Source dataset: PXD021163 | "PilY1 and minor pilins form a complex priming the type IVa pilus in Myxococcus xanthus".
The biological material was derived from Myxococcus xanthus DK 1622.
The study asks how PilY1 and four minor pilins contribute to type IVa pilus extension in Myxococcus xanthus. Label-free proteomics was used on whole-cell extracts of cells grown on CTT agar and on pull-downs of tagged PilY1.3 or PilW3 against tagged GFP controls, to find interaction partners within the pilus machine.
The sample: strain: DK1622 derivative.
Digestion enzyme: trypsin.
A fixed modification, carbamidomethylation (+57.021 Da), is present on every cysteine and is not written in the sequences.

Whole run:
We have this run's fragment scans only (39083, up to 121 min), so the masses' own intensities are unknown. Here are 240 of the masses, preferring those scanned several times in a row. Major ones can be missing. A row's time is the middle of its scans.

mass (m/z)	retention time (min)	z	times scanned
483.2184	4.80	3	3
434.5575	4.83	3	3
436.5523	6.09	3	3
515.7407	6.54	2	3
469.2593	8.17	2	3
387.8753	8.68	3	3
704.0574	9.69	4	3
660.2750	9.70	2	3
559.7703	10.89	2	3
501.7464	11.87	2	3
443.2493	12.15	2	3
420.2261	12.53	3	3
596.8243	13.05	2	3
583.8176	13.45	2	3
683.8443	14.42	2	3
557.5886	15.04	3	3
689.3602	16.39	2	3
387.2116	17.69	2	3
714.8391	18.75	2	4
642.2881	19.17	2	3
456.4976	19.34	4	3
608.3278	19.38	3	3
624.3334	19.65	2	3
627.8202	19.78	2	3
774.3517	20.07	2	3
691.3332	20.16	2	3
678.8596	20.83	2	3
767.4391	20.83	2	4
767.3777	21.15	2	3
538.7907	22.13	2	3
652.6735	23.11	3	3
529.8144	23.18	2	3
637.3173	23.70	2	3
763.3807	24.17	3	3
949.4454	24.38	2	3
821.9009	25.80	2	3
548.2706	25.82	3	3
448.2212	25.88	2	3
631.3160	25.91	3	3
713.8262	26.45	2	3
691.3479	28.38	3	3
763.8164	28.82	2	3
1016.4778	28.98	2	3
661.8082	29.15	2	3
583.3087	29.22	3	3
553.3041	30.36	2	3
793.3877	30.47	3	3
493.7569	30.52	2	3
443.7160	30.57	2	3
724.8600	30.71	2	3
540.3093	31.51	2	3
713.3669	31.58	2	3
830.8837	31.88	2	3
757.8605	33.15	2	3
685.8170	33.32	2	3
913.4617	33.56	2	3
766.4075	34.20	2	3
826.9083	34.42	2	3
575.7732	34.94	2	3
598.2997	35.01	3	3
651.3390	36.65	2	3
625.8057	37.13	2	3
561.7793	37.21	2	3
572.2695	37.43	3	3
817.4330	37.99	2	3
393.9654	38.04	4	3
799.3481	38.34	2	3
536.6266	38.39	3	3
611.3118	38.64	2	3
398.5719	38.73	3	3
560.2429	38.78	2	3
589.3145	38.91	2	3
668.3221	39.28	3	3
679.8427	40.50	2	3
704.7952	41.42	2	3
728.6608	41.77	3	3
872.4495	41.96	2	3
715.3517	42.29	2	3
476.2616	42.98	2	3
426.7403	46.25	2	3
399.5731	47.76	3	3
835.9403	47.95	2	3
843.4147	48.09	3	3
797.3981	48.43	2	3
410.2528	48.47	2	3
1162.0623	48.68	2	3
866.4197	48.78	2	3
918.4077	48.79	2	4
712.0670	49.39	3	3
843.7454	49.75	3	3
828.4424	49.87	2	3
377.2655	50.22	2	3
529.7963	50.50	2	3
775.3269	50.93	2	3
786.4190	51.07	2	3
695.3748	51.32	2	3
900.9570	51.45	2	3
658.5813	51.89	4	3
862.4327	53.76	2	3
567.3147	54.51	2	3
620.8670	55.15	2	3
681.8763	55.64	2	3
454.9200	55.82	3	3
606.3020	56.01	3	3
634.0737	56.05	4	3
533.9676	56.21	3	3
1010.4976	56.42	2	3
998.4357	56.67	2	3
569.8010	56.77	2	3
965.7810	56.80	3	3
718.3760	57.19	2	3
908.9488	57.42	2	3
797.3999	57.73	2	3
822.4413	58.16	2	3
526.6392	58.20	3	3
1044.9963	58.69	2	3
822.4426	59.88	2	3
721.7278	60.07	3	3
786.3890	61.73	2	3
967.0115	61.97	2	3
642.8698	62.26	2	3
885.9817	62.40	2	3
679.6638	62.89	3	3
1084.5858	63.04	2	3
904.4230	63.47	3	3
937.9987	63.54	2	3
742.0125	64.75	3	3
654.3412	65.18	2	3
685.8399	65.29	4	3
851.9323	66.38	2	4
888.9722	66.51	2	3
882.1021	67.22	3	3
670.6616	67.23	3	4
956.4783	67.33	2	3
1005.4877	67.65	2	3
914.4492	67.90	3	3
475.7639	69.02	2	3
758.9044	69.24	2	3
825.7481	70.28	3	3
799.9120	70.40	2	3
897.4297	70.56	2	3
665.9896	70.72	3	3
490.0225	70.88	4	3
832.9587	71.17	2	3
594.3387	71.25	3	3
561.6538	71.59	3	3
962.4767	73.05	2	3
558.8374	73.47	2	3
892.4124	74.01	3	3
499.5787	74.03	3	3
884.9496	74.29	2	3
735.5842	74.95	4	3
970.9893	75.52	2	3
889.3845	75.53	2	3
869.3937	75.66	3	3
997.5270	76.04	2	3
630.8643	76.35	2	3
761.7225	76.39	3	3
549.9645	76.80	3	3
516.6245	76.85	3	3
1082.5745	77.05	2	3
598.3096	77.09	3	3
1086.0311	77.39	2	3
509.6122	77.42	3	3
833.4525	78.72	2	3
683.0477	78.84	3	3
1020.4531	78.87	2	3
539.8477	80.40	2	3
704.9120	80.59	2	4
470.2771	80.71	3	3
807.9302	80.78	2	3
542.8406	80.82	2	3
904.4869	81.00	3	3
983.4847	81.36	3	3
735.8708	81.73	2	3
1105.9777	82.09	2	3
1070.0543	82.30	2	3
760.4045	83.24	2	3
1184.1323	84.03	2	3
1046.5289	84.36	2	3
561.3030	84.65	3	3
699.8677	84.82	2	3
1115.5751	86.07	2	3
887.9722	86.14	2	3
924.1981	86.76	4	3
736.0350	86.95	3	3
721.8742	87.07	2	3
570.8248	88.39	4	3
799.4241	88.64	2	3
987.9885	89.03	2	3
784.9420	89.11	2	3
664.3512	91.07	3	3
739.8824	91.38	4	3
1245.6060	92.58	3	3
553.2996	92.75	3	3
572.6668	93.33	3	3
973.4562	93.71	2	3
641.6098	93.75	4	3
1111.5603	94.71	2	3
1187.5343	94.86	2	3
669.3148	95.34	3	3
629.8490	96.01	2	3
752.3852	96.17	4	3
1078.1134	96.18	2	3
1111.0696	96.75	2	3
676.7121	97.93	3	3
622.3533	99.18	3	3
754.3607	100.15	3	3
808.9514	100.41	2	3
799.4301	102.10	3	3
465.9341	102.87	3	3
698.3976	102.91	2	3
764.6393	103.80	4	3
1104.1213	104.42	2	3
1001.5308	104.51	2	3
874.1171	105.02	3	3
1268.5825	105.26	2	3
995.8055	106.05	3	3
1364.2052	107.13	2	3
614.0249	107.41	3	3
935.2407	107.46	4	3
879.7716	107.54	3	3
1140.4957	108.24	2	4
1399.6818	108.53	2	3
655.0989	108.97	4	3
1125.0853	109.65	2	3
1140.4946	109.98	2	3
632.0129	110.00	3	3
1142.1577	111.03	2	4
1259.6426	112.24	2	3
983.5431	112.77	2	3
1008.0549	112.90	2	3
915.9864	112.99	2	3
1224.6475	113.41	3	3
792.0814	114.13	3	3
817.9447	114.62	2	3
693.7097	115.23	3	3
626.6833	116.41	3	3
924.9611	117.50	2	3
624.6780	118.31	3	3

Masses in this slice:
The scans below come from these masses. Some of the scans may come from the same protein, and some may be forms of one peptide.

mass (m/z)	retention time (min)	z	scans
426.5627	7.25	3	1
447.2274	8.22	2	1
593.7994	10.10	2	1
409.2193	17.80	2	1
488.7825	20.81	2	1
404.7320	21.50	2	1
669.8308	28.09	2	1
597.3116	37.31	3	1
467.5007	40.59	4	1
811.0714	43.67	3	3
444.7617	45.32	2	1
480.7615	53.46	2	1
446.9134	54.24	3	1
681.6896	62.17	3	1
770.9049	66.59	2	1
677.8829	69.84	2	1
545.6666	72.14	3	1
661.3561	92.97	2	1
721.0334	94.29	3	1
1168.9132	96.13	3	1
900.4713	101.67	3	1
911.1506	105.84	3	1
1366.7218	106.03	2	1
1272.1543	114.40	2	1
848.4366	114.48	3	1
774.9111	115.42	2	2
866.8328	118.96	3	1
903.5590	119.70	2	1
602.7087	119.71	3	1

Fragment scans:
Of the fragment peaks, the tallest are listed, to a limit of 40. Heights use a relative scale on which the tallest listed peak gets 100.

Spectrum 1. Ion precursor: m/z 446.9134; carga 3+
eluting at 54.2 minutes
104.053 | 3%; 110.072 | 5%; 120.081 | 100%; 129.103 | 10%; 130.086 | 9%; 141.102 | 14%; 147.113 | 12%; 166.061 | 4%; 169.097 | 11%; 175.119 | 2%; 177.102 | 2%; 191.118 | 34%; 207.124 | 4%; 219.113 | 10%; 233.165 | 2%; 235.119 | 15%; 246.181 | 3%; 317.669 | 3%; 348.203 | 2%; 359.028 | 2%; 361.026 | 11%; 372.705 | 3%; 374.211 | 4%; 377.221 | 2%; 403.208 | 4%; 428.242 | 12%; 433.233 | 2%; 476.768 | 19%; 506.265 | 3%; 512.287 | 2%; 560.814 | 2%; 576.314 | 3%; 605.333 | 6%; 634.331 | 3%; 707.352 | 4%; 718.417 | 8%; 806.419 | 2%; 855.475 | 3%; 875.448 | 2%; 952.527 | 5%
Plausible peptides: {"FAPAPHLVEMVK": "firm, 99%"}
Protein: enoyl-CoA hydratase (fadJ, Q1D1F2)
Peak labels: {"immonium M": 104.053, "immonium H": 110.072, "immonium F": 120.081, "y1-H2O": 129.103, "y1-NH3": 130.086, "internal-AP-CO": 141.102, "y1": 147.113, "internal-AP": 169.097, "a2": 191.118, "internal-PH-CO": 207.124, "b2": 219.113, "internal-PH": 235.119, "y2": 246.181, "internal-PHL": 348.203, "y10+++": 374.211, "y3": 377.221, "internal-PAPH": 403.208, "y7++": 428.242, "y8++": 476.768, "y4": 506.265, "y9++": 512.287, "y10++": 560.814, "internal-PHLVE": 576.314, "y5": 605.333, "internal-PHLVEM": 707.352, "y6": 718.417, "y7": 855.475, "y8": 952.527}

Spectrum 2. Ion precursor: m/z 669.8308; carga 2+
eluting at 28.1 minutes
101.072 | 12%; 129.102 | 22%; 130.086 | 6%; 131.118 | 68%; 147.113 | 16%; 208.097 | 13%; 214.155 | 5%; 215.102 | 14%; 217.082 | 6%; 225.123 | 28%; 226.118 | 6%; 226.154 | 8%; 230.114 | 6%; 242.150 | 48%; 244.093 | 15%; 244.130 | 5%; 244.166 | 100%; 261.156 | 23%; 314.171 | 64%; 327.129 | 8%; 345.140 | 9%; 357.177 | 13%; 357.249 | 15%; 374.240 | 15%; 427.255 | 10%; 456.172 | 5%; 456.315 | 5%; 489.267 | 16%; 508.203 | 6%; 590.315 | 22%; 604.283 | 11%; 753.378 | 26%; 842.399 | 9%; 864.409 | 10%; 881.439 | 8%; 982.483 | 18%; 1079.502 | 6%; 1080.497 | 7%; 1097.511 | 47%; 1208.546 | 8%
Plausible peptides: {"LQDTQYTDLNK": "firm, 99%"}
Protein: Uncharacterized protein (MXAN_3053, Q1D7W2)
Peak labels: {"immonium Q": 101.072, "y1-H2O": 129.102, "y1-NH3": 130.086, "y1": 147.113, "a2": 214.155, "internal-DT": 217.082, "b2-NH3": 225.123, "internal-TQ": 230.114, "b2": 242.150, "internal-QD": 244.093, "y2-NH3": 244.130, "y2": 261.156, "internal-QDT-H2O": 327.129, "internal-QDT": 345.140, "b3": 357.177, "y3": 374.240, "y4": 489.267, "internal-DTQY": 508.203, "y5": 590.315, "y10-H2O++": 604.283, "y6": 753.378, "y7-NH3": 864.409, "y7": 881.439, "y8": 982.483, "y9-H2O": 1079.502, "y9-H2O isotope": 1080.497, "y9": 1097.511, "y10-NH3": 1208.546}

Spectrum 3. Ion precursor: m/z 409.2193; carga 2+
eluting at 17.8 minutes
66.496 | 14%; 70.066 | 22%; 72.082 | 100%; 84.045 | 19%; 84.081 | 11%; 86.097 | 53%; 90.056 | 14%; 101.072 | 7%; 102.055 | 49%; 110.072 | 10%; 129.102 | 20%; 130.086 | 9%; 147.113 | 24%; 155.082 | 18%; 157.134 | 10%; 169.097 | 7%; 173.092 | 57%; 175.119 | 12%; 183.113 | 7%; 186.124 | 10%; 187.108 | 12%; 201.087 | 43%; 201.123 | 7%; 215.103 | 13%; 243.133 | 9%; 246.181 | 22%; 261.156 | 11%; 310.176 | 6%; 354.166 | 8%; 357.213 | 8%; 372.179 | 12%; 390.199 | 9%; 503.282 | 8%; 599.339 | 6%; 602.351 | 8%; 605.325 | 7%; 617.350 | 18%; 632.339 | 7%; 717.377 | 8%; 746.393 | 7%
Plausible peptides: {"AEELEVK": "firm, 99%"}
Protein: enoyl-CoA hydratase (fadJ, Q1D1F2)
Peak labels: {"immonium V": 72.082, "immonium E-H2O": 84.045, "immonium K-NH3": 84.081, "immonium L/I": 86.097, "immonium E": 102.055, "y1-H2O": 129.102, "y1-NH3": 130.086, "y1": 147.113, "a2": 173.092, "b2": 201.087, "internal-EL": 243.133, "y2": 246.181, "internal-EEL-H2O": 354.166, "y3-H2O": 357.213, "internal-EEL": 372.179, "y5-H2O": 599.339, "y5": 617.350, "y6": 746.393}
Probably co-isolated: VDVIEGGK, charge 2, m/z 408.73; its peaks: b2 215.103, y3 261.156, y4 390.199, y5 503.282, y6 602.351, y7 717.377

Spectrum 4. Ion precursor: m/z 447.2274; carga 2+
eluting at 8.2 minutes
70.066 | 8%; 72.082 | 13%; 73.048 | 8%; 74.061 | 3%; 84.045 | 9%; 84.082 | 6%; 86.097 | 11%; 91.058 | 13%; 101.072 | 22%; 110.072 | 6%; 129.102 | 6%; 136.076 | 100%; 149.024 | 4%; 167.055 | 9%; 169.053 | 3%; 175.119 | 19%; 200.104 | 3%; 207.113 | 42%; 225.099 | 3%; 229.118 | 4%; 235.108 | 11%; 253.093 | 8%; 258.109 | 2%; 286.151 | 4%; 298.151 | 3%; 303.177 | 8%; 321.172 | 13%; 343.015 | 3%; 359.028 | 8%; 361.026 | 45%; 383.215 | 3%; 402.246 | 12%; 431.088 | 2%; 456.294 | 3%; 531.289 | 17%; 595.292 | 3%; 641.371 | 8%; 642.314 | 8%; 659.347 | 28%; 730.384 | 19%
Plausible peptides: {"YAQEVQR": "firm, 99%"}
Protein: Uncharacterized protein (MXAN_3053, Q1D7W2)
Peak labels: {"immonium V": 72.082, "immonium E-H2O": 84.045, "immonium Q": 101.072, "immonium Y": 136.076, "y1": 175.119, "internal-AQ": 200.104, "a2": 207.113, "internal-EV": 229.118, "b2": 235.108, "internal-QE": 258.109, "y2-NH3": 286.151, "y2": 303.177, "y5-H2O++": 321.172, "y3": 402.246, "y4": 531.289, "y5-NH3": 642.314, "y5": 659.347, "y6": 730.384}

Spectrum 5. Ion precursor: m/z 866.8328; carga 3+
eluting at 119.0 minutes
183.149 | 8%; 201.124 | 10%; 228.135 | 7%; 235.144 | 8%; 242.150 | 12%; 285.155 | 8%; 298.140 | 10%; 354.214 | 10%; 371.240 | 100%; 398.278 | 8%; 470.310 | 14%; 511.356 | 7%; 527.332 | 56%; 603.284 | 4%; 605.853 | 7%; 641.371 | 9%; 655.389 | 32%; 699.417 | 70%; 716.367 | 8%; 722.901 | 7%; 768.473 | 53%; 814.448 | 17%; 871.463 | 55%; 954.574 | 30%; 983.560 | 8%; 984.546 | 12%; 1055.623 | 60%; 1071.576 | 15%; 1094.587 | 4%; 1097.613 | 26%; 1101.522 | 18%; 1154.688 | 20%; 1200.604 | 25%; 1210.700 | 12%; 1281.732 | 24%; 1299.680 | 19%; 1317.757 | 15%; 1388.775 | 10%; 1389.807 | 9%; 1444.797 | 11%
Plausible peptides: {"KVAVLGGGLMGGGIAYVTSVLQGVPVR": "firm, 99%"}
Protein: enoyl-CoA hydratase (fadJ, Q1D1F2)
Peak labels: {"internal-VT": 201.124, "internal-LGG": 228.135, "internal-LQ": 242.150, "internal-QGV": 285.155, "y3-NH3": 354.214, "y3": 371.240, "b4": 398.278, "y4": 470.310, "b5": 511.356, "y5": 527.332, "b14++": 605.853, "b15++": 641.371, "y6": 655.389, "b16++": 722.901, "y7": 768.473, "b18-NH3++": 814.448, "y9": 954.574, "y10": 1055.623, "b13": 1097.613, "y11": 1154.688, "b14": 1210.700, "b15": 1281.732, "y12": 1317.757, "b16": 1444.797}
Probably co-isolated: TGIEAMLGQEAVVVESLGDPLGGTVR, charge 3, m/z 866.79; its peaks: b6 603.284, y7 699.417, b7 716.367, y9 871.463, y10 984.546, y11 1071.576, b11 1101.522

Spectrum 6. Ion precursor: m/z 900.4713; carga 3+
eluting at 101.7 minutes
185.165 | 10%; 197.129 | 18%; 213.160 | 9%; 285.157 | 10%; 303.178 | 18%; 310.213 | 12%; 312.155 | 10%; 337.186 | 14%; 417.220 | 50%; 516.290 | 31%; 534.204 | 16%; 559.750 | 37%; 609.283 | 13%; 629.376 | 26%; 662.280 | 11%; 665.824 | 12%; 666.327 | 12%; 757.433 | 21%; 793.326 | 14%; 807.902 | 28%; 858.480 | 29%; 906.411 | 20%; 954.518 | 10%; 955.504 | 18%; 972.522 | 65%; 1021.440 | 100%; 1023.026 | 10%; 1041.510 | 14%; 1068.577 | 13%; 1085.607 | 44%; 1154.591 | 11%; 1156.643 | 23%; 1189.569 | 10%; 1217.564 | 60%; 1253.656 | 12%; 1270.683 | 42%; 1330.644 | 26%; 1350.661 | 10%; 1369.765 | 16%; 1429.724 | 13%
Plausible peptides: {"RDENFMLDPVLVNALNTQLVNQR": "firm, 99%"}
Protein: Uncharacterized protein (MXAN_3053, Q1D7W2)
Peak labels: {"internal-VL-CO": 185.165, "internal-PV": 197.129, "internal-VL": 213.160, "internal-VNA": 285.157, "y2": 303.178, "internal-PVL": 310.213, "internal-DPV": 312.155, "y3": 417.220, "y4": 516.290, "b9++": 559.750, "b10++": 609.283, "y5": 629.376, "b5": 662.280, "b11++": 665.824, "b11++ isotope": 666.327, "y6": 757.433, "b6": 793.326, "b14++": 807.902, "y7": 858.480, "b7": 906.411, "y8-H2O": 954.518, "y8-NH3": 955.504, "y8": 972.522, "b8": 1021.440, "y9-NH3": 1068.577, "y9": 1085.607, "y10": 1156.643, "a10": 1189.569, "b10": 1217.564, "y11-NH3": 1253.656, "y11": 1270.683, "b11": 1330.644, "y12": 1369.765, "b12": 1429.724}

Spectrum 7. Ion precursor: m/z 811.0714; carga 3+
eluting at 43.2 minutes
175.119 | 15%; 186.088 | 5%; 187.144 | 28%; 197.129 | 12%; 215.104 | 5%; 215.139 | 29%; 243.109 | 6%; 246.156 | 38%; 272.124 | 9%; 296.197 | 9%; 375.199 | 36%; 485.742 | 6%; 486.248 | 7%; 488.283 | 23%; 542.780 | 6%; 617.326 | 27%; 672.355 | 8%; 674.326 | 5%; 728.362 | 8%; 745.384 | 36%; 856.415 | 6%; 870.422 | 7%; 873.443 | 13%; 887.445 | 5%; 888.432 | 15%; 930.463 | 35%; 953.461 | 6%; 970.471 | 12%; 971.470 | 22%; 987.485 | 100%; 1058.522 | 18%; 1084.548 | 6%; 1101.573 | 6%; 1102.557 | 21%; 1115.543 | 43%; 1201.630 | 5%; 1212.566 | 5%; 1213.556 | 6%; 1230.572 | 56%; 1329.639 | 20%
Plausible peptides: no confident match
Several fragments fit a peptide of similar m/z: ITVDKDNTTIVDGAGGQQEIEAR, charge 3, m/z 810.74; its peaks: y1 175.119, b2 215.139, y2 246.156, y3 375.199, y4 488.283, y5 617.326, b6 672.355, y6 745.384, y7 873.443, b8 887.445, y8 930.463, y9 987.485, y10 1058.522, b10 1101.573, y11 1115.543, y12 1230.572, y13 1329.639

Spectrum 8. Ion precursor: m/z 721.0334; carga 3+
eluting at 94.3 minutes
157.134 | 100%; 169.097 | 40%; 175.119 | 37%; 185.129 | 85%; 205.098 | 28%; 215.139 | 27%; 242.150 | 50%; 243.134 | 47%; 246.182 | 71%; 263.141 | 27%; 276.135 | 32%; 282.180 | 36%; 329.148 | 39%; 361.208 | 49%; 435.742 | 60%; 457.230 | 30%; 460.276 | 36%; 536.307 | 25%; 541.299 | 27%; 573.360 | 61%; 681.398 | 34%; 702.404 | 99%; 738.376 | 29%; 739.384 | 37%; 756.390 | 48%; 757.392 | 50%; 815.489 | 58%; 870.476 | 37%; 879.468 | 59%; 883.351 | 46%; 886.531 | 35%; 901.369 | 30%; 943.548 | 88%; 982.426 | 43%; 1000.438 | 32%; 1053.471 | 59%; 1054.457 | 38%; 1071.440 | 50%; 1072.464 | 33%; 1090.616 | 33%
Plausible peptides: {"ENYLDHEVAFGALELVDVK": "firm, 98%"}
Protein: Uncharacterized protein (MXAN_3053, Q1D7W2)
Peak labels: {"internal-AL-CO": 157.134, "internal-AL": 185.129, "internal-FG": 205.098, "internal-LE-CO": 215.139, "internal-GAL": 242.150, "internal-LE": 243.134, "y2": 246.182, "internal-AFG": 276.135, "y3": 361.208, "internal-ELVD": 457.230, "y4": 460.276, "y5": 573.360, "y6": 702.404, "y7": 815.489, "b7-H2O": 883.351, "y8": 886.531, "b7": 901.369, "y9": 943.548, "b8-H2O": 982.426, "b8": 1000.438, "b9-H2O": 1053.471, "b9-NH3": 1054.457, "y10": 1090.616}

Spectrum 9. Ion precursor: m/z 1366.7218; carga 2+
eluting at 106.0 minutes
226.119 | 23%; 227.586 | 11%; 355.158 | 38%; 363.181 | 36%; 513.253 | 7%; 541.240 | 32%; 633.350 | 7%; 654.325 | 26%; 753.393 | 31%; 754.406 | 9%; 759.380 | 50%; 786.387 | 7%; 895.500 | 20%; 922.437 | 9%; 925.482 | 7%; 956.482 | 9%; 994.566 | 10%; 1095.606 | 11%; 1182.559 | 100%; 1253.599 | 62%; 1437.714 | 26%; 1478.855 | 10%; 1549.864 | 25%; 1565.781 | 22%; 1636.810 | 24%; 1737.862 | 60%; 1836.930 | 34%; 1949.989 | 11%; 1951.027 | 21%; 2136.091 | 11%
Plausible peptides: {"KLPQEWLVTAQALAPYYPAIDMGR isolated at M+1": "firm, 99%"}
Protein: Uncharacterized protein (MXAN_3053, Q1D7W2)
Peak labels: {"internal-PQ": 226.119, "internal-PQE": 355.158, "y3": 363.181, "internal-PQEW": 541.240, "internal-PQEWL": 654.325, "internal-PQEWLV": 753.393, "y7": 759.380, "b7": 895.500, "y8": 922.437, "b8": 994.566, "b9": 1095.606, "y10": 1182.559, "y11": 1253.599, "y13": 1437.714, "b13": 1478.855, "b14": 1549.864, "y14": 1565.781, "y15": 1636.810, "y16": 1737.862, "y17": 1836.930, "y18": 1949.989, "y19": 2136.091}

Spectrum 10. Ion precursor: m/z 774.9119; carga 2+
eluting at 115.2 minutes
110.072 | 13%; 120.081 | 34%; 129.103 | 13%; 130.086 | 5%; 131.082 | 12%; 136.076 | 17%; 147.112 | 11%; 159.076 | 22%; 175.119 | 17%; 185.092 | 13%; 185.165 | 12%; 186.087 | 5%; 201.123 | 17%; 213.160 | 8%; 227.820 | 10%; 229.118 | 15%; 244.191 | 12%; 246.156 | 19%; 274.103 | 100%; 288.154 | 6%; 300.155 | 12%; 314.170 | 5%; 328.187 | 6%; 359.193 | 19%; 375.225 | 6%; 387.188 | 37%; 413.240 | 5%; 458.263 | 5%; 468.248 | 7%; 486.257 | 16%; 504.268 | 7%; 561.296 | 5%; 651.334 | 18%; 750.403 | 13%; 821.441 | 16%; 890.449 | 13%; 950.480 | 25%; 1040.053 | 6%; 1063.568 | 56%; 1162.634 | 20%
Plausible peptides: {"SADLVIEAVFEDLK": "firm, 99%"}
Protein: enoyl-CoA hydratase (fadJ, Q1D1F2)
Peak labels: {"immonium F": 120.081, "y1-H2O": 129.103, "y1-NH3": 130.086, "a2": 131.082, "y1": 147.112, "b2": 159.076, "internal-LV-CO": 185.165, "internal-DL-CO": 201.123, "internal-LV": 213.160, "internal-DL": 229.118, "b3": 274.103, "internal-ADL": 300.155, "internal-IEA": 314.170, "internal-DLV": 328.187, "a4": 359.193, "y3": 375.225, "b4": 387.188, "internal-VIEA": 413.240, "a5": 458.263, "b5-H2O": 468.248, "b5": 486.257, "y4": 504.268, "y5": 651.334, "y6": 750.403, "y7": 821.441, "y8": 950.480, "y9": 1063.568, "y10": 1162.634}

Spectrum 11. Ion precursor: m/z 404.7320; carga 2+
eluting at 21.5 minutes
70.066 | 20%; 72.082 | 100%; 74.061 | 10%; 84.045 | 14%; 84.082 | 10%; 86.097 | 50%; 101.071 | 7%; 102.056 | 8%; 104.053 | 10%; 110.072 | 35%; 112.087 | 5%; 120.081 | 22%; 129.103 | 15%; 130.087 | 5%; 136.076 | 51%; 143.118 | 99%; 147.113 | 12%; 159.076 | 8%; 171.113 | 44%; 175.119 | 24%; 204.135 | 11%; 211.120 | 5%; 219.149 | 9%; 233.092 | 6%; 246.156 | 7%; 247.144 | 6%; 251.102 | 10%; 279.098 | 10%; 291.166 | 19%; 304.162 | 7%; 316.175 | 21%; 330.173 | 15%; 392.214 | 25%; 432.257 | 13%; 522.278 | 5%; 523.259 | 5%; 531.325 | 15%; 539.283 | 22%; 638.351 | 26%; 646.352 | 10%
Plausible peptides: {"AVVFTSGK": "firm, 99%"}
Protein: enoyl-CoA hydratase (fadJ, Q1D1F2)
Peak labels: {"immonium V": 72.082, "immonium T": 74.061, "immonium K-NH3": 84.082, "immonium F": 120.081, "y1-H2O": 129.103, "y1-NH3": 130.087, "a2": 143.118, "y1": 147.113, "b2": 171.113, "y2": 204.135, "internal-VF-CO": 219.149, "internal-VF": 247.144, "y3": 291.166, "y4": 392.214, "y5": 539.283, "y6": 638.351}

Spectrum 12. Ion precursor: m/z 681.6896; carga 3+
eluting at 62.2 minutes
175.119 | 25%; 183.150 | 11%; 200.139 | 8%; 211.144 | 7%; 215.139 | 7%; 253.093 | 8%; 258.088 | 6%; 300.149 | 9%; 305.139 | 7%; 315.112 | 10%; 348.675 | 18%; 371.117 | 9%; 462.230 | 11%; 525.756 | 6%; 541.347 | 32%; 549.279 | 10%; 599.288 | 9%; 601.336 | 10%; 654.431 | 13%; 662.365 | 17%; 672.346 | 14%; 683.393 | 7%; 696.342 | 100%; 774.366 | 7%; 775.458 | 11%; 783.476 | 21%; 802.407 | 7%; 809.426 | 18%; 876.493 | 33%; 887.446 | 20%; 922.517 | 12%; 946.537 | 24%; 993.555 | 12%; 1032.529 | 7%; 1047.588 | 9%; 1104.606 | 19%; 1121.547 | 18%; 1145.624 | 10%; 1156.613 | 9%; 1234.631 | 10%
Plausible peptides: {"KQEVDSSIYALLPHGTER": "firm, 99%"}
Protein: enoyl-CoA hydratase (fadJ, Q1D1F2)
Peak labels: {"y1": 175.119, "internal-LP-CO": 183.150, "internal-LP": 211.144, "y5++": 300.149, "y6++": 348.675, "y4": 462.230, "b9++": 525.756, "y5": 599.288, "y6": 696.342, "b7": 774.366, "y7": 809.426, "b8": 887.446, "y8": 922.517, "y9": 993.555, "b10": 1121.547, "y10": 1156.613, "b11": 1234.631}

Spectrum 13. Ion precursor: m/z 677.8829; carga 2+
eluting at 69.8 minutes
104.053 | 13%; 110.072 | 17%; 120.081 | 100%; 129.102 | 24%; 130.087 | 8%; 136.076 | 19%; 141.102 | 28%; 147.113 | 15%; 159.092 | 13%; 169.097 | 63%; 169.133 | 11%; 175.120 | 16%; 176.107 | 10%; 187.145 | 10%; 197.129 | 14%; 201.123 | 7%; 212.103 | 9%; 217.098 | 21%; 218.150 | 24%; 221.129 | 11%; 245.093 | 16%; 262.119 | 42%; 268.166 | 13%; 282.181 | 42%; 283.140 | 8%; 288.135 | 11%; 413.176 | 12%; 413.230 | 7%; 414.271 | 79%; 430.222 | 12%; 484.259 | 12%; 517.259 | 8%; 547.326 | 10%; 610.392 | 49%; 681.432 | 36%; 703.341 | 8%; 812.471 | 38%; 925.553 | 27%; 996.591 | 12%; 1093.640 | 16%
Plausible peptides: {"FNPALMAPVPVAK": "firm, 99%"}
Protein: Flagellar hook-length control protein-like C-terminal domain-containing protein (MXAN_2444, Q1D9K9)
Peak labels: {"immonium M": 104.053, "immonium F": 120.081, "y1-H2O": 129.102, "y1-NH3": 130.087, "internal-PA-CO": 141.102, "y1": 147.113, "internal-PA": 169.097, "internal-PV-CO": 169.133, "internal-PV": 197.129, "y2-NH3": 201.123, "internal-NP": 212.103, "y2": 218.150, "b2-NH3": 245.093, "b2": 262.119, "internal-APV": 268.166, "internal-PAL": 282.181, "internal-NPA": 283.140, "y4": 414.271, "internal-PALMA": 484.259, "y11++": 547.326, "y6": 610.392, "y7": 681.432, "y8": 812.471, "y9": 925.553, "y10": 996.591, "y11": 1093.640}

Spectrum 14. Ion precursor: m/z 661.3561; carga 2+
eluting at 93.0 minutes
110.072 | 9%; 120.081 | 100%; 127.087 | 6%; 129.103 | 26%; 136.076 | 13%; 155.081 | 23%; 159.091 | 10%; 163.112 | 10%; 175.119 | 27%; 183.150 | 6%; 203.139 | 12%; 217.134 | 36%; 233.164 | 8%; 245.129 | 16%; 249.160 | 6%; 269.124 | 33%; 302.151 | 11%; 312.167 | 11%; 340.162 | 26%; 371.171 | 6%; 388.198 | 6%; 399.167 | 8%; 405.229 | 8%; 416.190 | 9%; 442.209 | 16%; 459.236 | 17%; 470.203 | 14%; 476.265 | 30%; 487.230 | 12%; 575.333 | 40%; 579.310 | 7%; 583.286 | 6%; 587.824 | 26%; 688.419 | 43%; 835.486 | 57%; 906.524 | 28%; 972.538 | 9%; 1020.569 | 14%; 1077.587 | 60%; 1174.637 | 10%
Plausible peptides: {"FPGNAFLVAMVR": "firm, 99%"}
Protein: Uncharacterized protein (MXAN_3053, Q1D7W2)
Peak labels: {"immonium F": 120.081, "internal-PG-CO": 127.087, "internal-PG": 155.081, "y1": 175.119, "a2": 217.134, "b2": 245.129, "internal-PGN": 269.124, "b3": 302.151, "internal-PGNA": 340.162, "y3-NH3": 388.198, "b4-NH3": 399.167, "y3": 405.229, "b4": 416.190, "y4-NH3": 459.236, "b5-NH3": 470.203, "y4": 476.265, "b5": 487.230, "y5": 575.333, "y11-NH3++": 579.310, "y11++": 587.824, "y6": 688.419, "y7": 835.486, "y8": 906.524, "y9": 1020.569, "y10": 1077.587, "y11": 1174.637}

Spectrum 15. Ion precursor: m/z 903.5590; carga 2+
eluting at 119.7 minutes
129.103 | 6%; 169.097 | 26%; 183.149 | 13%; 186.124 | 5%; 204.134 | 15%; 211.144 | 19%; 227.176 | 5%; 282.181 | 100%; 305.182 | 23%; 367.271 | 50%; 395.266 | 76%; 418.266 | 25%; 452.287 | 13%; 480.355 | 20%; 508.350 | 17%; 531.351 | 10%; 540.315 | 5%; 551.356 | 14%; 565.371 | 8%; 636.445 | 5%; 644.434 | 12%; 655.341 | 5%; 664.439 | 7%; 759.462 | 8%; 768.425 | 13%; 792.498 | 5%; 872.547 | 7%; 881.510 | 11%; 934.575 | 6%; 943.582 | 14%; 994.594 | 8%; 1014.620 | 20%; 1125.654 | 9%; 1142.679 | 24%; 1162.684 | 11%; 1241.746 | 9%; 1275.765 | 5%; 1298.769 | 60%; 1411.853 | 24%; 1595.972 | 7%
Plausible peptides: {"LPALIGVQAALDLILTGK": "firm, 99%"}
Protein: enoyl-CoA hydratase (fadJ, Q1D1F2)
Peak labels: {"y1-H2O": 129.103, "internal-PA": 169.097, "a2": 183.149, "y2-H2O": 186.124, "y2": 204.134, "b2": 211.144, "internal-LI": 227.176, "b3": 282.181, "y3": 305.182, "a4": 367.271, "b4": 395.266, "y4": 418.266, "internal-PALIG": 452.287, "a5": 480.355, "b5": 508.350, "y5": 531.351, "internal-PALIGV": 551.356, "b6": 565.371, "a7": 636.445, "y6": 644.434, "b7": 664.439, "y7": 759.462, "b8": 792.498, "y8": 872.547, "b10": 934.575, "y9": 943.582, "y10": 1014.620, "y11-NH3": 1125.654, "y11": 1142.679, "b12": 1162.684, "y12": 1241.746, "b13": 1275.765, "y13": 1298.769, "y14": 1411.853, "y16": 1595.972}

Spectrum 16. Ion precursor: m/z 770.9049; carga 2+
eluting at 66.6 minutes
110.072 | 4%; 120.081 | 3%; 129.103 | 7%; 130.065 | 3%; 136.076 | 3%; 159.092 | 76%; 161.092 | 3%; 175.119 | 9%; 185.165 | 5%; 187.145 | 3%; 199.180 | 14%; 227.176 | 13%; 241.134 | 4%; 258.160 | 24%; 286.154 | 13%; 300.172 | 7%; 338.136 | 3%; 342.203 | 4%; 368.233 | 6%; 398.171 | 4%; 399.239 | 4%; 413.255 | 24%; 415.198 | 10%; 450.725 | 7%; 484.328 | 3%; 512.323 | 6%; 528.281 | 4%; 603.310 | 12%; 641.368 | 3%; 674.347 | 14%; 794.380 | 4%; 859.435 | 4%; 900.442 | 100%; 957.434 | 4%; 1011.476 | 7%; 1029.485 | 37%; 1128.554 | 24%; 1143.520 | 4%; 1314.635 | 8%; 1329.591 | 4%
Plausible peptides: {"LLWVEPEAPTTER": "firm, 99%"}
Protein: Uncharacterized protein (MXAN_3053, Q1D7W2)
Peak labels: {"immonium W": 159.092, "y1": 175.119, "a2": 199.180, "b2": 227.176, "y2-H2O": 286.154, "internal-LW": 300.172, "internal-LWV": 399.239, "b3": 413.255, "internal-WVE": 415.198, "y8++": 450.725, "a4": 484.328, "b4": 512.323, "internal-LWVE": 528.281, "y5": 603.310, "b5": 641.368, "y6": 674.347, "y8": 900.442, "y9-H2O": 1011.476, "y9": 1029.485, "y10": 1128.554, "y11": 1314.635}

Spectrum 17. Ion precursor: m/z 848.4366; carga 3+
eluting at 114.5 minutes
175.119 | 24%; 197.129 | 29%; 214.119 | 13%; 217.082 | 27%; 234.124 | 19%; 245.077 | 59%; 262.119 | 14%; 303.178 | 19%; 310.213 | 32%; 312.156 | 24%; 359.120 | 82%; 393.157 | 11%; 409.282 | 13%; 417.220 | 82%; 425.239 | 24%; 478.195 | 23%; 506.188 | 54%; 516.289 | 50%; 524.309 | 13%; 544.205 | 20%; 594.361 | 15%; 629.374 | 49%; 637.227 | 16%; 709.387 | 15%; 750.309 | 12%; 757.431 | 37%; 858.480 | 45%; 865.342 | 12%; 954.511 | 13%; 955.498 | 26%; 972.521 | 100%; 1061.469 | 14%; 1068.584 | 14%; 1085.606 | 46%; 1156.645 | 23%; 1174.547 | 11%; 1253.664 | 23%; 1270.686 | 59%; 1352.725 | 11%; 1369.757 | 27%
Against scan 6, this peptide measures about 156.10 Da lighter. The peaks in common include scan 6's y5, y6, y7, y8, y9, y10, y11 and y12. Shifted by that mass: scan 6's b5 to 506.188 (b4 here), b6 to 637.227 (b5 here), b7 to 750.309 (b6 here), b8 to 865.342 (b7 here), b10 to 1061.469 (b9 here).
Plausible peptides: {"DENFMLDPVLVNALNTQLVNQR": "firm, 99%"}
Protein: Uncharacterized protein (MXAN_3053, Q1D7W2)
Peak labels: {"y1": 175.119, "internal-PV": 197.129, "internal-VN": 214.119, "a2": 217.082, "internal-NF-CO": 234.124, "b2": 245.077, "internal-NF": 262.119, "y2": 303.178, "internal-PVL": 310.213, "internal-DPV": 312.156, "b3": 359.120, "internal-NFM": 393.157, "internal-PVLV": 409.282, "y3": 417.220, "internal-LDPV": 425.239, "a4": 478.195, "b4": 506.188, "y4": 516.289, "internal-PVLVNA": 594.361, "y5": 629.374, "b5": 637.227, "b6": 750.309, "y6": 757.431, "y7": 858.480, "b7": 865.342, "y8-H2O": 954.511, "y8-NH3": 955.498, "y8": 972.521, "b9": 1061.469, "y9-NH3": 1068.584, "y9": 1085.606, "y10": 1156.645, "b10": 1174.547, "y11-NH3": 1253.664, "y11": 1270.686, "y12-NH3": 1352.725, "y12": 1369.757}

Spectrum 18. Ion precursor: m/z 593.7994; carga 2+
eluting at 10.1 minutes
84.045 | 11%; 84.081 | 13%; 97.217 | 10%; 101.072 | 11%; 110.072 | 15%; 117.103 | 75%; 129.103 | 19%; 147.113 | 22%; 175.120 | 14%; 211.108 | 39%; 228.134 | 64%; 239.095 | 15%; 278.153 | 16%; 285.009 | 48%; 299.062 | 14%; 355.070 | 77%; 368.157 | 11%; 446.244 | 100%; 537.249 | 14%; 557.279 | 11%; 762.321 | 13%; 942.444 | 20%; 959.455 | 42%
Plausible peptides: {"VQQEQQPAMK": "good, 90%"}
Protein: Flagellar hook-length control protein-like C-terminal domain-containing protein (MXAN_2444, Q1D9K9)
Peak labels: {"immonium E-H2O": 84.045, "immonium K-NH3": 84.081, "immonium Q": 101.072, "y1-H2O": 129.103, "y1": 147.113, "b2-NH3": 211.108, "b2": 228.134, "y2": 278.153, "y4": 446.244, "y5-NH3": 557.279, "y8": 959.455}

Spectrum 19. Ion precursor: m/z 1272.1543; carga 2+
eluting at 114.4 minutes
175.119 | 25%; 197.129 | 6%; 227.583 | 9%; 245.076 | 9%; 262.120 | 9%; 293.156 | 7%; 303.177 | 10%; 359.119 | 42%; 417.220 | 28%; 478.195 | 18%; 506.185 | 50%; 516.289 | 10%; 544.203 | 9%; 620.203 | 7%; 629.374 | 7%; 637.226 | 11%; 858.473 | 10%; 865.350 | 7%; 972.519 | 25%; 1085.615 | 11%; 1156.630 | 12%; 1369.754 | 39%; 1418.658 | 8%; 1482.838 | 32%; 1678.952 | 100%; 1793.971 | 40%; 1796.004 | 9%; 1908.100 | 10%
Same neutral mass as scan 17, in a different charge state and at about the same time. Recurring here: scan 17's y3, y4, y5, y7, y8, y9, y10 and y12.
Plausible peptides: {"DENFMLDPVLVNALNTQLVNQR": "firm, 99%"}
Protein: Uncharacterized protein (MXAN_3053, Q1D7W2)
Peak labels: {"y1": 175.119, "internal-PV": 197.129, "b2": 245.076, "internal-NF": 262.120, "y2": 303.177, "b3": 359.119, "y3": 417.220, "a4": 478.195, "b4": 506.185, "y4": 516.289, "b5-NH3": 620.203, "y5": 629.374, "b5": 637.226, "y7": 858.473, "y8": 972.519, "y9": 1085.615, "y10": 1156.630, "y12": 1369.754, "y13": 1482.838, "y15": 1678.952, "y16": 1793.971}

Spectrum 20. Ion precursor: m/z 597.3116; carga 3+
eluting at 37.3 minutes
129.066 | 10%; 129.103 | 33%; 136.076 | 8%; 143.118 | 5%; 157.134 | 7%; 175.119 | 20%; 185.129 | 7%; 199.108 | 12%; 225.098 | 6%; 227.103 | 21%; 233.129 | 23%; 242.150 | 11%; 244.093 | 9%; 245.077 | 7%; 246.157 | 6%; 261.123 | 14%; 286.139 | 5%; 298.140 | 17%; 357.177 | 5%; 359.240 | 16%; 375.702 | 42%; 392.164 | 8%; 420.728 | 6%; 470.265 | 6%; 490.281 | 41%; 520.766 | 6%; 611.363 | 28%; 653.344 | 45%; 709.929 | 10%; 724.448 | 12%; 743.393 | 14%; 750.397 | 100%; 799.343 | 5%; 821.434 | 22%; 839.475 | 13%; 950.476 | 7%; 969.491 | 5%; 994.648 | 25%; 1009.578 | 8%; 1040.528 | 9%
Plausible peptides: {"LKKDEEPEAPYMLAR": "firm, 99%"}
Protein: Uncharacterized protein (MXAN_3053, Q1D7W2)
Peak labels: {"immonium Y": 136.076, "internal-LA-CO": 157.134, "y1": 175.119, "internal-LA": 185.129, "internal-EP-CO": 199.108, "internal-EP": 227.103, "internal-PY-CO": 233.129, "internal-DE": 245.077, "y2": 246.157, "internal-PY": 261.123, "internal-PEA": 298.140, "y3": 359.240, "y6++": 375.702, "internal-PYM": 392.164, "b7++": 420.728, "y4": 490.281, "b9++": 520.766, "y5": 653.344, "b6": 743.393, "y6": 750.397, "y7": 821.434, "y8": 950.476, "b8": 969.491, "b9": 1040.528}

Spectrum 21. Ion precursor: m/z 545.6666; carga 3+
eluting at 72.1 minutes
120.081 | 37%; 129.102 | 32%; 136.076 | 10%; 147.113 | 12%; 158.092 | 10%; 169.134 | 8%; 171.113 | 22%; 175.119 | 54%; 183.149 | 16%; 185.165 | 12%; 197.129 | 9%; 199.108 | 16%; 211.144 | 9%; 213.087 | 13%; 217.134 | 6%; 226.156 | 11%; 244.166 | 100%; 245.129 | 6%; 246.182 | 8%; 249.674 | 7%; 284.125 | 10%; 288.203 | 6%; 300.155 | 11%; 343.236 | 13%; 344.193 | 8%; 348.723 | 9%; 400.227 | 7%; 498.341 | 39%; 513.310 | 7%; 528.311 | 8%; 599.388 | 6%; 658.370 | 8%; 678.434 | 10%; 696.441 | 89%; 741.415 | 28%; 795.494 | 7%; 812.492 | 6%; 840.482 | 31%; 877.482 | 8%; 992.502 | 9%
Plausible peptides: {"KLGVVDEVVPTPILR": "firm, 99%"}
Protein: enoyl-CoA hydratase (fadJ, Q1D1F2)
Peak labels: {"y1-NH3": 158.092, "internal-VP-CO": 169.134, "internal-LG": 171.113, "y1": 175.119, "internal-PI-CO": 183.149, "internal-VP": 197.129, "internal-PT": 199.108, "internal-PI": 211.144, "y4++": 249.674, "y2": 288.203, "y6++": 348.723, "y4": 498.341, "y5": 599.388, "y6-H2O": 678.434, "y6": 696.441, "b7": 741.415, "a8": 812.492, "b8": 840.482}

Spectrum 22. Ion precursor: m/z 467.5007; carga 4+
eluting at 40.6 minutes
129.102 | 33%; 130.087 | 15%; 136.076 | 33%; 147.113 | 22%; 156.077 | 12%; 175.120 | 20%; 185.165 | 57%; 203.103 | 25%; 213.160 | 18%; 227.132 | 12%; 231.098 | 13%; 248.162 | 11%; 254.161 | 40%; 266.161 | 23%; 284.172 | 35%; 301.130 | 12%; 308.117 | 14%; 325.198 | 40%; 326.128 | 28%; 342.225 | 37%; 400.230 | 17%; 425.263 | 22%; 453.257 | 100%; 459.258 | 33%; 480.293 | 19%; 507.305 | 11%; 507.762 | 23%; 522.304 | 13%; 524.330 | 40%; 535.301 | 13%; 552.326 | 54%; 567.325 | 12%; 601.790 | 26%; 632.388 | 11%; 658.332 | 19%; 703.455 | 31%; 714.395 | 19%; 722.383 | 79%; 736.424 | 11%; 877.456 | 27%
Plausible peptides: {"RPAQVIGMHYFSPVHK": "firm, 99%"}
Protein: enoyl-CoA hydratase (fadJ, Q1D1F2)
Peak labels: {"y1-H2O": 129.102, "y1-NH3": 130.087, "immonium Y": 136.076, "y1": 147.113, "internal-VI-CO": 185.165, "internal-VI": 213.160, "b4++": 227.132, "b2": 254.161, "y2-H2O": 266.161, "y2": 284.172, "internal-HY": 301.130, "b3": 325.198, "internal-GMH": 326.128, "a4": 425.263, "b4": 453.257, "y4": 480.293, "y8++": 507.762, "a5": 524.330, "b5-NH3": 535.301, "b5": 552.326, "y5": 567.325, "y10++": 601.790, "y11++": 658.332, "y6": 714.395, "y7": 877.456}

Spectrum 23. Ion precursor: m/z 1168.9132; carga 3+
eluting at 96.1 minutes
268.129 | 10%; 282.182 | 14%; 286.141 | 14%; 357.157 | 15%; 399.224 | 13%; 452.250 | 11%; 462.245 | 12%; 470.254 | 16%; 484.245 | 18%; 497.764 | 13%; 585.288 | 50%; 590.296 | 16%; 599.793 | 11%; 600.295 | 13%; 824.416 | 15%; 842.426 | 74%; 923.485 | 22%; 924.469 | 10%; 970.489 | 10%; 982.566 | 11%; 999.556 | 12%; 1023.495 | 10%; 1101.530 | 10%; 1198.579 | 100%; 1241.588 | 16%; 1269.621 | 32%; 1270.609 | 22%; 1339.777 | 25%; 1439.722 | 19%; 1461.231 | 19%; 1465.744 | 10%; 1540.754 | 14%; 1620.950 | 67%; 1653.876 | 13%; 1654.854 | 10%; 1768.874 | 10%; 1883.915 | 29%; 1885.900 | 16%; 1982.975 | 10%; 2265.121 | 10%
Plausible peptides: {"TPSLADPAAVASCPLAVN[Deamidated]DLTGLAPMQPGAFGTHR": "good, 95%"}
Protein: Uncharacterized protein (MXAN_3053, Q1D7W2)
Peak labels: {"b3-H2O": 268.129, "internal-PLA": 282.182, "b3": 286.141, "internal-PMQ": 357.157, "b4": 399.224, "b5-H2O": 452.250, "b5": 470.254, "b6": 585.288, "y11++": 599.793, "y5-NH3": 600.295, "b9": 824.416, "y8": 842.426, "b10": 923.485, "y9": 970.489, "y10": 1101.530, "y11": 1198.579, "b13": 1241.588, "y12": 1269.621, "y14": 1439.722, "y15": 1540.754, "y16": 1653.876, "y17": 1768.874, "y18": 1883.915, "y19": 1982.975}

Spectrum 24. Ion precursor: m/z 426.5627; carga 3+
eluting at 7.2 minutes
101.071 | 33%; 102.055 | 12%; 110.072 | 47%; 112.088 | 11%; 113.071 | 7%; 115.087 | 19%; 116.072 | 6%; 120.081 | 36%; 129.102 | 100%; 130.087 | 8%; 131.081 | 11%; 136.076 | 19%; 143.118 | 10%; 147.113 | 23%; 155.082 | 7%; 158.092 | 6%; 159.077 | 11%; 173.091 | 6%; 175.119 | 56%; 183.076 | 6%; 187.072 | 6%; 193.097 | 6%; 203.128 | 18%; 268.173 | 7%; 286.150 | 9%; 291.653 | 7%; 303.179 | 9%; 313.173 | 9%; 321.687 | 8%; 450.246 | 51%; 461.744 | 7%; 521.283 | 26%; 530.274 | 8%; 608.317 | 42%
Plausible peptides: {"KRQEGASAFQR": "firm, 99%"}
Protein: Flagellar hook-length control protein-like C-terminal domain-containing protein (MXAN_2444, Q1D9K9)
Peak labels: {"immonium Q": 101.071, "immonium E": 102.055, "immonium R-NH3": 112.088, "immonium F": 120.081, "y1-NH3": 158.092, "y1": 175.119, "b2-NH3": 268.173, "y2-NH3": 286.150, "b5-NH3++": 291.653, "y2": 303.179, "y3": 450.246, "y4": 521.283, "y5": 608.317}

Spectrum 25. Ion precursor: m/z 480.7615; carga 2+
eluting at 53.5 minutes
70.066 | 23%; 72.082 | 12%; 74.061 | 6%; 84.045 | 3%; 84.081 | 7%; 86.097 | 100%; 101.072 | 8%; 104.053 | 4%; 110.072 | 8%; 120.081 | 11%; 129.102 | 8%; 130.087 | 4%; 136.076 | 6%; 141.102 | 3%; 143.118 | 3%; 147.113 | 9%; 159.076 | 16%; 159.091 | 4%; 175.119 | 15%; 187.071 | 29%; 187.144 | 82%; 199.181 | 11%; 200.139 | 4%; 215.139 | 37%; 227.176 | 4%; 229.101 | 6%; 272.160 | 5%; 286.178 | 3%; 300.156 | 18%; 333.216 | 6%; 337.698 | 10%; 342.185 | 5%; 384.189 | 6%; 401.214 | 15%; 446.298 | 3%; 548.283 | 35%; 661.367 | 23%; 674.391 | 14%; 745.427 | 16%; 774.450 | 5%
Plausible peptides: {"DALIFPER": "tentative, 50%", "DALLFPER": "tentative, 50%"}
Mass alone cannot separate the I and L versions.
Protein: Uncharacterized protein (MXAN_3053, Q1D7W2)
Peak labels (top candidate): {"immonium P": 70.066, "immonium E-H2O": 84.045, "immonium L/I": 86.097, "immonium F": 120.081, "a2": 159.076, "y1": 175.119, "b2": 187.071, "internal-LI-CO": 199.181, "internal-LI": 227.176, "a3": 272.160, "b3": 300.156, "y3-NH3": 384.189, "y3": 401.214, "y4": 548.283, "y5": 661.367, "y6": 774.450}
Probably co-isolated: TLAPMLSVK, charge 2, m/z 480.28; its peaks: y1 147.113, b2 215.139, b3 286.178, y3 333.216, y4 446.298, y6 674.391, y7 745.427

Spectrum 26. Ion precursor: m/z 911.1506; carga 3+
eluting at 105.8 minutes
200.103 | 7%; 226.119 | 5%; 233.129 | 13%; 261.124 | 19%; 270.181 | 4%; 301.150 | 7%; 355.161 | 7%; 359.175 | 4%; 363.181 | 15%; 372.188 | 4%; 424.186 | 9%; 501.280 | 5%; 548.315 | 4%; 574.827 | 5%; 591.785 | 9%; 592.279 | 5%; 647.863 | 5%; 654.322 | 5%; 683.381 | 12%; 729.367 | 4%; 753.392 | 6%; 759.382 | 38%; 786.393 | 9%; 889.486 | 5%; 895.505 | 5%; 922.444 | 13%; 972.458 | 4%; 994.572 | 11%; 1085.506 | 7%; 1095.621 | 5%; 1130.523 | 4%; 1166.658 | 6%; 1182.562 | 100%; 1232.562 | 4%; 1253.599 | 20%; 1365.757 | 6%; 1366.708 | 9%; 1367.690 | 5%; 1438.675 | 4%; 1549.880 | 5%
Plausible peptides: {"KLPQEWLVTAQALAPYYPAIDMGR": "firm, 99%"}
Protein: Uncharacterized protein (MXAN_3053, Q1D7W2)
Peak labels: {"internal-AQ": 200.103, "internal-PQ": 226.119, "internal-PY-CO": 233.129, "internal-PY": 261.124, "internal-TAQ": 301.150, "internal-PQE": 355.161, "y3": 363.181, "internal-TAQA": 372.188, "internal-PYY": 424.186, "b9++": 548.315, "b10-H2O++": 574.827, "y10++": 591.785, "internal-PYYPA": 592.279, "b11++": 647.863, "internal-PQEWL": 654.322, "b12++": 683.381, "internal-PQEWLV": 753.392, "y7": 759.382, "b7": 895.505, "y8": 922.444, "b8": 994.572, "y9": 1085.506, "b9": 1095.621, "b10": 1166.658, "y10": 1182.562, "y11": 1253.599, "b12": 1365.757, "b14": 1549.880}

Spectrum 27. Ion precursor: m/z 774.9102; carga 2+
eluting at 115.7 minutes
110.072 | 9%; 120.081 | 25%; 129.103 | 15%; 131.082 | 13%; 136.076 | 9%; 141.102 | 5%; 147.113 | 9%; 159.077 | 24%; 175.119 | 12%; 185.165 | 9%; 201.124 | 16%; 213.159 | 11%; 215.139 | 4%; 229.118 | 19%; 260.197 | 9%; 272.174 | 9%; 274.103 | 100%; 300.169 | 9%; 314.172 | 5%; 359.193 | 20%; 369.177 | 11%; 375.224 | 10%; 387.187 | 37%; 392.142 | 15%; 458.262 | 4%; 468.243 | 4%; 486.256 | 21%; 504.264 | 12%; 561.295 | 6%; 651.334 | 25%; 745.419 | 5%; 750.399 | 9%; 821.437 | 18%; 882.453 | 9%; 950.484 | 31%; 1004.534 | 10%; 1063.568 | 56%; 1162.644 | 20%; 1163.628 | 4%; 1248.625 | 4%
The same precursor as scan 10. The peaks in common include scan 10's y3, y4, y5, y6, y7, y8, y9 and y10.
Plausible peptides: {"SADLVIEAVFEDLK": "firm, 99%"}
Protein: enoyl-CoA hydratase (fadJ, Q1D1F2)
Peak labels: {"immonium F": 120.081, "y1-H2O": 129.103, "a2": 131.082, "y1": 147.113, "b2": 159.077, "internal-LV-CO": 185.165, "internal-DL-CO": 201.124, "internal-LV": 213.159, "internal-DL": 229.118, "y2": 260.197, "b3": 274.103, "internal-IEA": 314.172, "a4": 359.193, "b4-H2O": 369.177, "y3": 375.224, "b4": 387.187, "internal-FED": 392.142, "a5": 458.262, "b5-H2O": 468.243, "b5": 486.256, "y4": 504.264, "y5": 651.334, "y6": 750.399, "y7": 821.437, "y8": 950.484, "y9": 1063.568, "y10": 1162.644}

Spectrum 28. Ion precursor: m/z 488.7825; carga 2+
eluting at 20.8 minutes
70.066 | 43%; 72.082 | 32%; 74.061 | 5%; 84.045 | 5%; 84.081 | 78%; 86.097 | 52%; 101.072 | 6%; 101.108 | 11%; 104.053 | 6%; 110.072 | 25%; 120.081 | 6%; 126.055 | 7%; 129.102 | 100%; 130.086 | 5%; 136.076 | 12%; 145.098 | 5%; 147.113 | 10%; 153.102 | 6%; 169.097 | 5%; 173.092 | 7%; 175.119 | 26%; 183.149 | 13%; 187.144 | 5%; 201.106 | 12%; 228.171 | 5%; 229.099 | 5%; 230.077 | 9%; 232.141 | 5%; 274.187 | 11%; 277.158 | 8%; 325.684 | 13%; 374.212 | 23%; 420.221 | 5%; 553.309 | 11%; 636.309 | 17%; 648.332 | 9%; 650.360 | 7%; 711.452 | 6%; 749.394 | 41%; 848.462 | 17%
Plausible peptides: {"KVLFDQAR": "firm, 99%"}
Protein: enoyl-CoA hydratase (fadJ, Q1D1F2)
Peak labels: {"immonium V": 72.082, "immonium Q-NH3": 84.045, "immonium K-NH3": 84.081, "immonium L/I": 86.097, "immonium Q": 101.072, "a1": 101.108, "immonium F": 120.081, "y1": 175.119, "b2": 228.171, "y3": 374.212, "y5": 636.309, "y6": 749.394, "y7": 848.462}

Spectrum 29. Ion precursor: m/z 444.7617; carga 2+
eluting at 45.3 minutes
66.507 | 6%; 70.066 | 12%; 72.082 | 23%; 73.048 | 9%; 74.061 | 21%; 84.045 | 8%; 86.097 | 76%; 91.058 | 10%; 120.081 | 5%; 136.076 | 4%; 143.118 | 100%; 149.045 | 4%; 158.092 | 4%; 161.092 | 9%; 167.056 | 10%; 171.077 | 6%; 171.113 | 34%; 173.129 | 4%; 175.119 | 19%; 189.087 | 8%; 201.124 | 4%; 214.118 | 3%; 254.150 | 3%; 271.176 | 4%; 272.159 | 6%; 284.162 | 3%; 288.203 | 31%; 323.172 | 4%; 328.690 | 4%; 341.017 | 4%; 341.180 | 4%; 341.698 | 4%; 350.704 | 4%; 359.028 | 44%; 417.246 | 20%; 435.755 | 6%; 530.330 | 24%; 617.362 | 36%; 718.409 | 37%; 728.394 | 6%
Plausible peptides: {"GLTSIELR": "firm, 99%"}
Protein: Uncharacterized protein (MXAN_3053, Q1D7W2)
Peak labels: {"immonium T": 74.061, "immonium E-H2O": 84.045, "immonium L/I": 86.097, "a2": 143.118, "y1-NH3": 158.092, "internal-TS-CO": 161.092, "internal-TS-H2O": 171.077, "b2": 171.113, "internal-SI-CO": 173.129, "y1": 175.119, "internal-TS": 189.087, "internal-SI": 201.124, "b3-H2O": 254.150, "y2-NH3": 271.176, "b3": 272.159, "y2": 288.203, "b4-H2O": 341.180, "y6-H2O++": 350.704, "y3": 417.246, "p-H2O++": 435.755, "y4": 530.330, "y5": 617.362, "y6": 718.409}

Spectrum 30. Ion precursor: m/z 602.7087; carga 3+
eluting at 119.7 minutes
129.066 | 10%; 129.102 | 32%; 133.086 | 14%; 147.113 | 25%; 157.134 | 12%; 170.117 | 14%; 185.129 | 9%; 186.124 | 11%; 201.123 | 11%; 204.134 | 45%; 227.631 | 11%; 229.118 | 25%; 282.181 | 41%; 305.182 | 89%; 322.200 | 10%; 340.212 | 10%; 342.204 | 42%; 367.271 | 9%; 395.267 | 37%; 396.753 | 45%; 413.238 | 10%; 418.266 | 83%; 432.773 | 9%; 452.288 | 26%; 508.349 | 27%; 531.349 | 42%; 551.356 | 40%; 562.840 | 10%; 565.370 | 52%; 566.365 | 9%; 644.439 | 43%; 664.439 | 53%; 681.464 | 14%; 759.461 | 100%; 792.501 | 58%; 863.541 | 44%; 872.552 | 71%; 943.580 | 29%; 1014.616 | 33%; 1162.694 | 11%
Same neutral mass as scan 15, in a different charge state and at about the same time. The peaks in common include that scan's y3, y4, y5, y6, y7, y8, y9 and y10.
Plausible peptides: {"LPALIGVQAALDLILTGK": "firm, 98%"}
Protein: enoyl-CoA hydratase (fadJ, Q1D1F2)
Peak labels: {"y1-H2O": 129.102, "y1": 147.113, "internal-AL-CO": 157.134, "internal-AL": 185.129, "y2-H2O": 186.124, "y4-NH3++": 201.123, "y2": 204.134, "internal-LD": 229.118, "b3": 282.181, "y3": 305.182, "internal-LDL": 342.204, "a4": 367.271, "b4": 395.267, "internal-ALDL": 413.238, "y4": 418.266, "internal-PALIG": 452.288, "b5": 508.349, "y5": 531.349, "internal-PALIGV": 551.356, "y11-H2O++": 562.840, "b6": 565.370, "y6": 644.439, "b7": 664.439, "y7": 759.461, "b8": 792.501, "b9": 863.541, "y8": 872.552, "y9": 943.580, "y10": 1014.616, "b12": 1162.694}

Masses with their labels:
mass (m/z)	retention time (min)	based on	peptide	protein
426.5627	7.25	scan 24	KRQEGASAFQR	Flagellar hook-length control protein-like C-terminal domain-containing protein (Q1D9K9)
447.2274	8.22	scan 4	YAQEVQR	Uncharacterized protein (Q1D7W2)
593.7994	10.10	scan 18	VQQEQQPAMK	Flagellar hook-length control protein-like C-terminal domain-containing protein (Q1D9K9)
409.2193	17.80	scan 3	AEELEVK	fadJ
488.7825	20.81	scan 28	KVLFDQAR	fadJ
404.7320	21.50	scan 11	AVVFTSGK	fadJ
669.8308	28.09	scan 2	LQDTQYTDLNK	Uncharacterized protein (Q1D7W2)
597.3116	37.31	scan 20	LKKDEEPEAPYMLAR	Uncharacterized protein (Q1D7W2)
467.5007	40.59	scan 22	RPAQVIGMHYFSPVHK	fadJ
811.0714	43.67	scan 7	unassigned	-
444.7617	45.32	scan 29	GLTSIELR	Uncharacterized protein (Q1D7W2)
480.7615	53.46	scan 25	DALIFPER (I or L uncertain)	Uncharacterized protein (Q1D7W2)
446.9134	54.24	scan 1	FAPAPHLVEMVK	fadJ
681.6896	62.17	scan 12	KQEVDSSIYALLPHGTER	fadJ
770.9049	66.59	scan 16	LLWVEPEAPTTER	Uncharacterized protein (Q1D7W2)
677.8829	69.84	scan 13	FNPALMAPVPVAK	Flagellar hook-length control protein-like C-terminal domain-containing protein (Q1D9K9)
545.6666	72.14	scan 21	KLGVVDEVVPTPILR	fadJ
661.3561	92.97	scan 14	FPGNAFLVAMVR	Uncharacterized protein (Q1D7W2)
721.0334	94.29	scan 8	ENYLDHEVAFGALELVDVK	Uncharacterized protein (Q1D7W2)
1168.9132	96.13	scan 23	TPSLADPAAVASCPLAVN[Deamidated]DLTGLAPMQPGAFGTHR	Uncharacterized protein (Q1D7W2)
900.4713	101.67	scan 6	RDENFMLDPVLVNALNTQLVNQR	Uncharacterized protein (Q1D7W2)
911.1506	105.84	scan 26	KLPQEWLVTAQALAPYYPAIDMGR	Uncharacterized protein (Q1D7W2)
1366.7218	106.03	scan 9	KLPQEWLVTAQALAPYYPAIDMGR isolated at M+1	Uncharacterized protein (Q1D7W2)
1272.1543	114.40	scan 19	DENFMLDPVLVNALNTQLVNQR	Uncharacterized protein (Q1D7W2)
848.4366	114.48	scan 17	DENFMLDPVLVNALNTQLVNQR	Uncharacterized protein (Q1D7W2)
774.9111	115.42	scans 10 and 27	SADLVIEAVFEDLK	fadJ
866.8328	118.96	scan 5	KVAVLGGGLMGGGIAYVTSVLQGVPVR	fadJ
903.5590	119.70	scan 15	LPALIGVQAALDLILTGK	fadJ
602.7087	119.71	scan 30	LPALIGVQAALDLILTGK	fadJ

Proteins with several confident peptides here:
- Scans 1, 3, 5, 10, 11, 12, 15, 21, 22, 27, 28 and 30: 10 peptides of enoyl-CoA hydratase (fadJ, Q1D1F2). These scans cover residues 5-11, 60-67, 161-178, 187-201, 264-271, 351-377, 429-442, 479-494, 631-648 and 727-738 of its 746 residues.
- Scans 2, 4, 6, 8, 9, 14, 16, 17, 19, 20, 23, 25, 26 and 29: 12 peptides of Uncharacterized protein (MXAN_3053, Q1D7W2). These scans cover residues 114-148, 155-178, 203-209, 224-242, 251-278, 298-308, 327-342 and 347-381 of its 381 residues.
- Scans 13, 18 and 24: 3 peptides of Flagellar hook-length control protein-like C-terminal domain-containing protein (MXAN_2444, Q1D9K9). These scans cover residues 30-40, 85-94 and 188-200 of its 302 residues.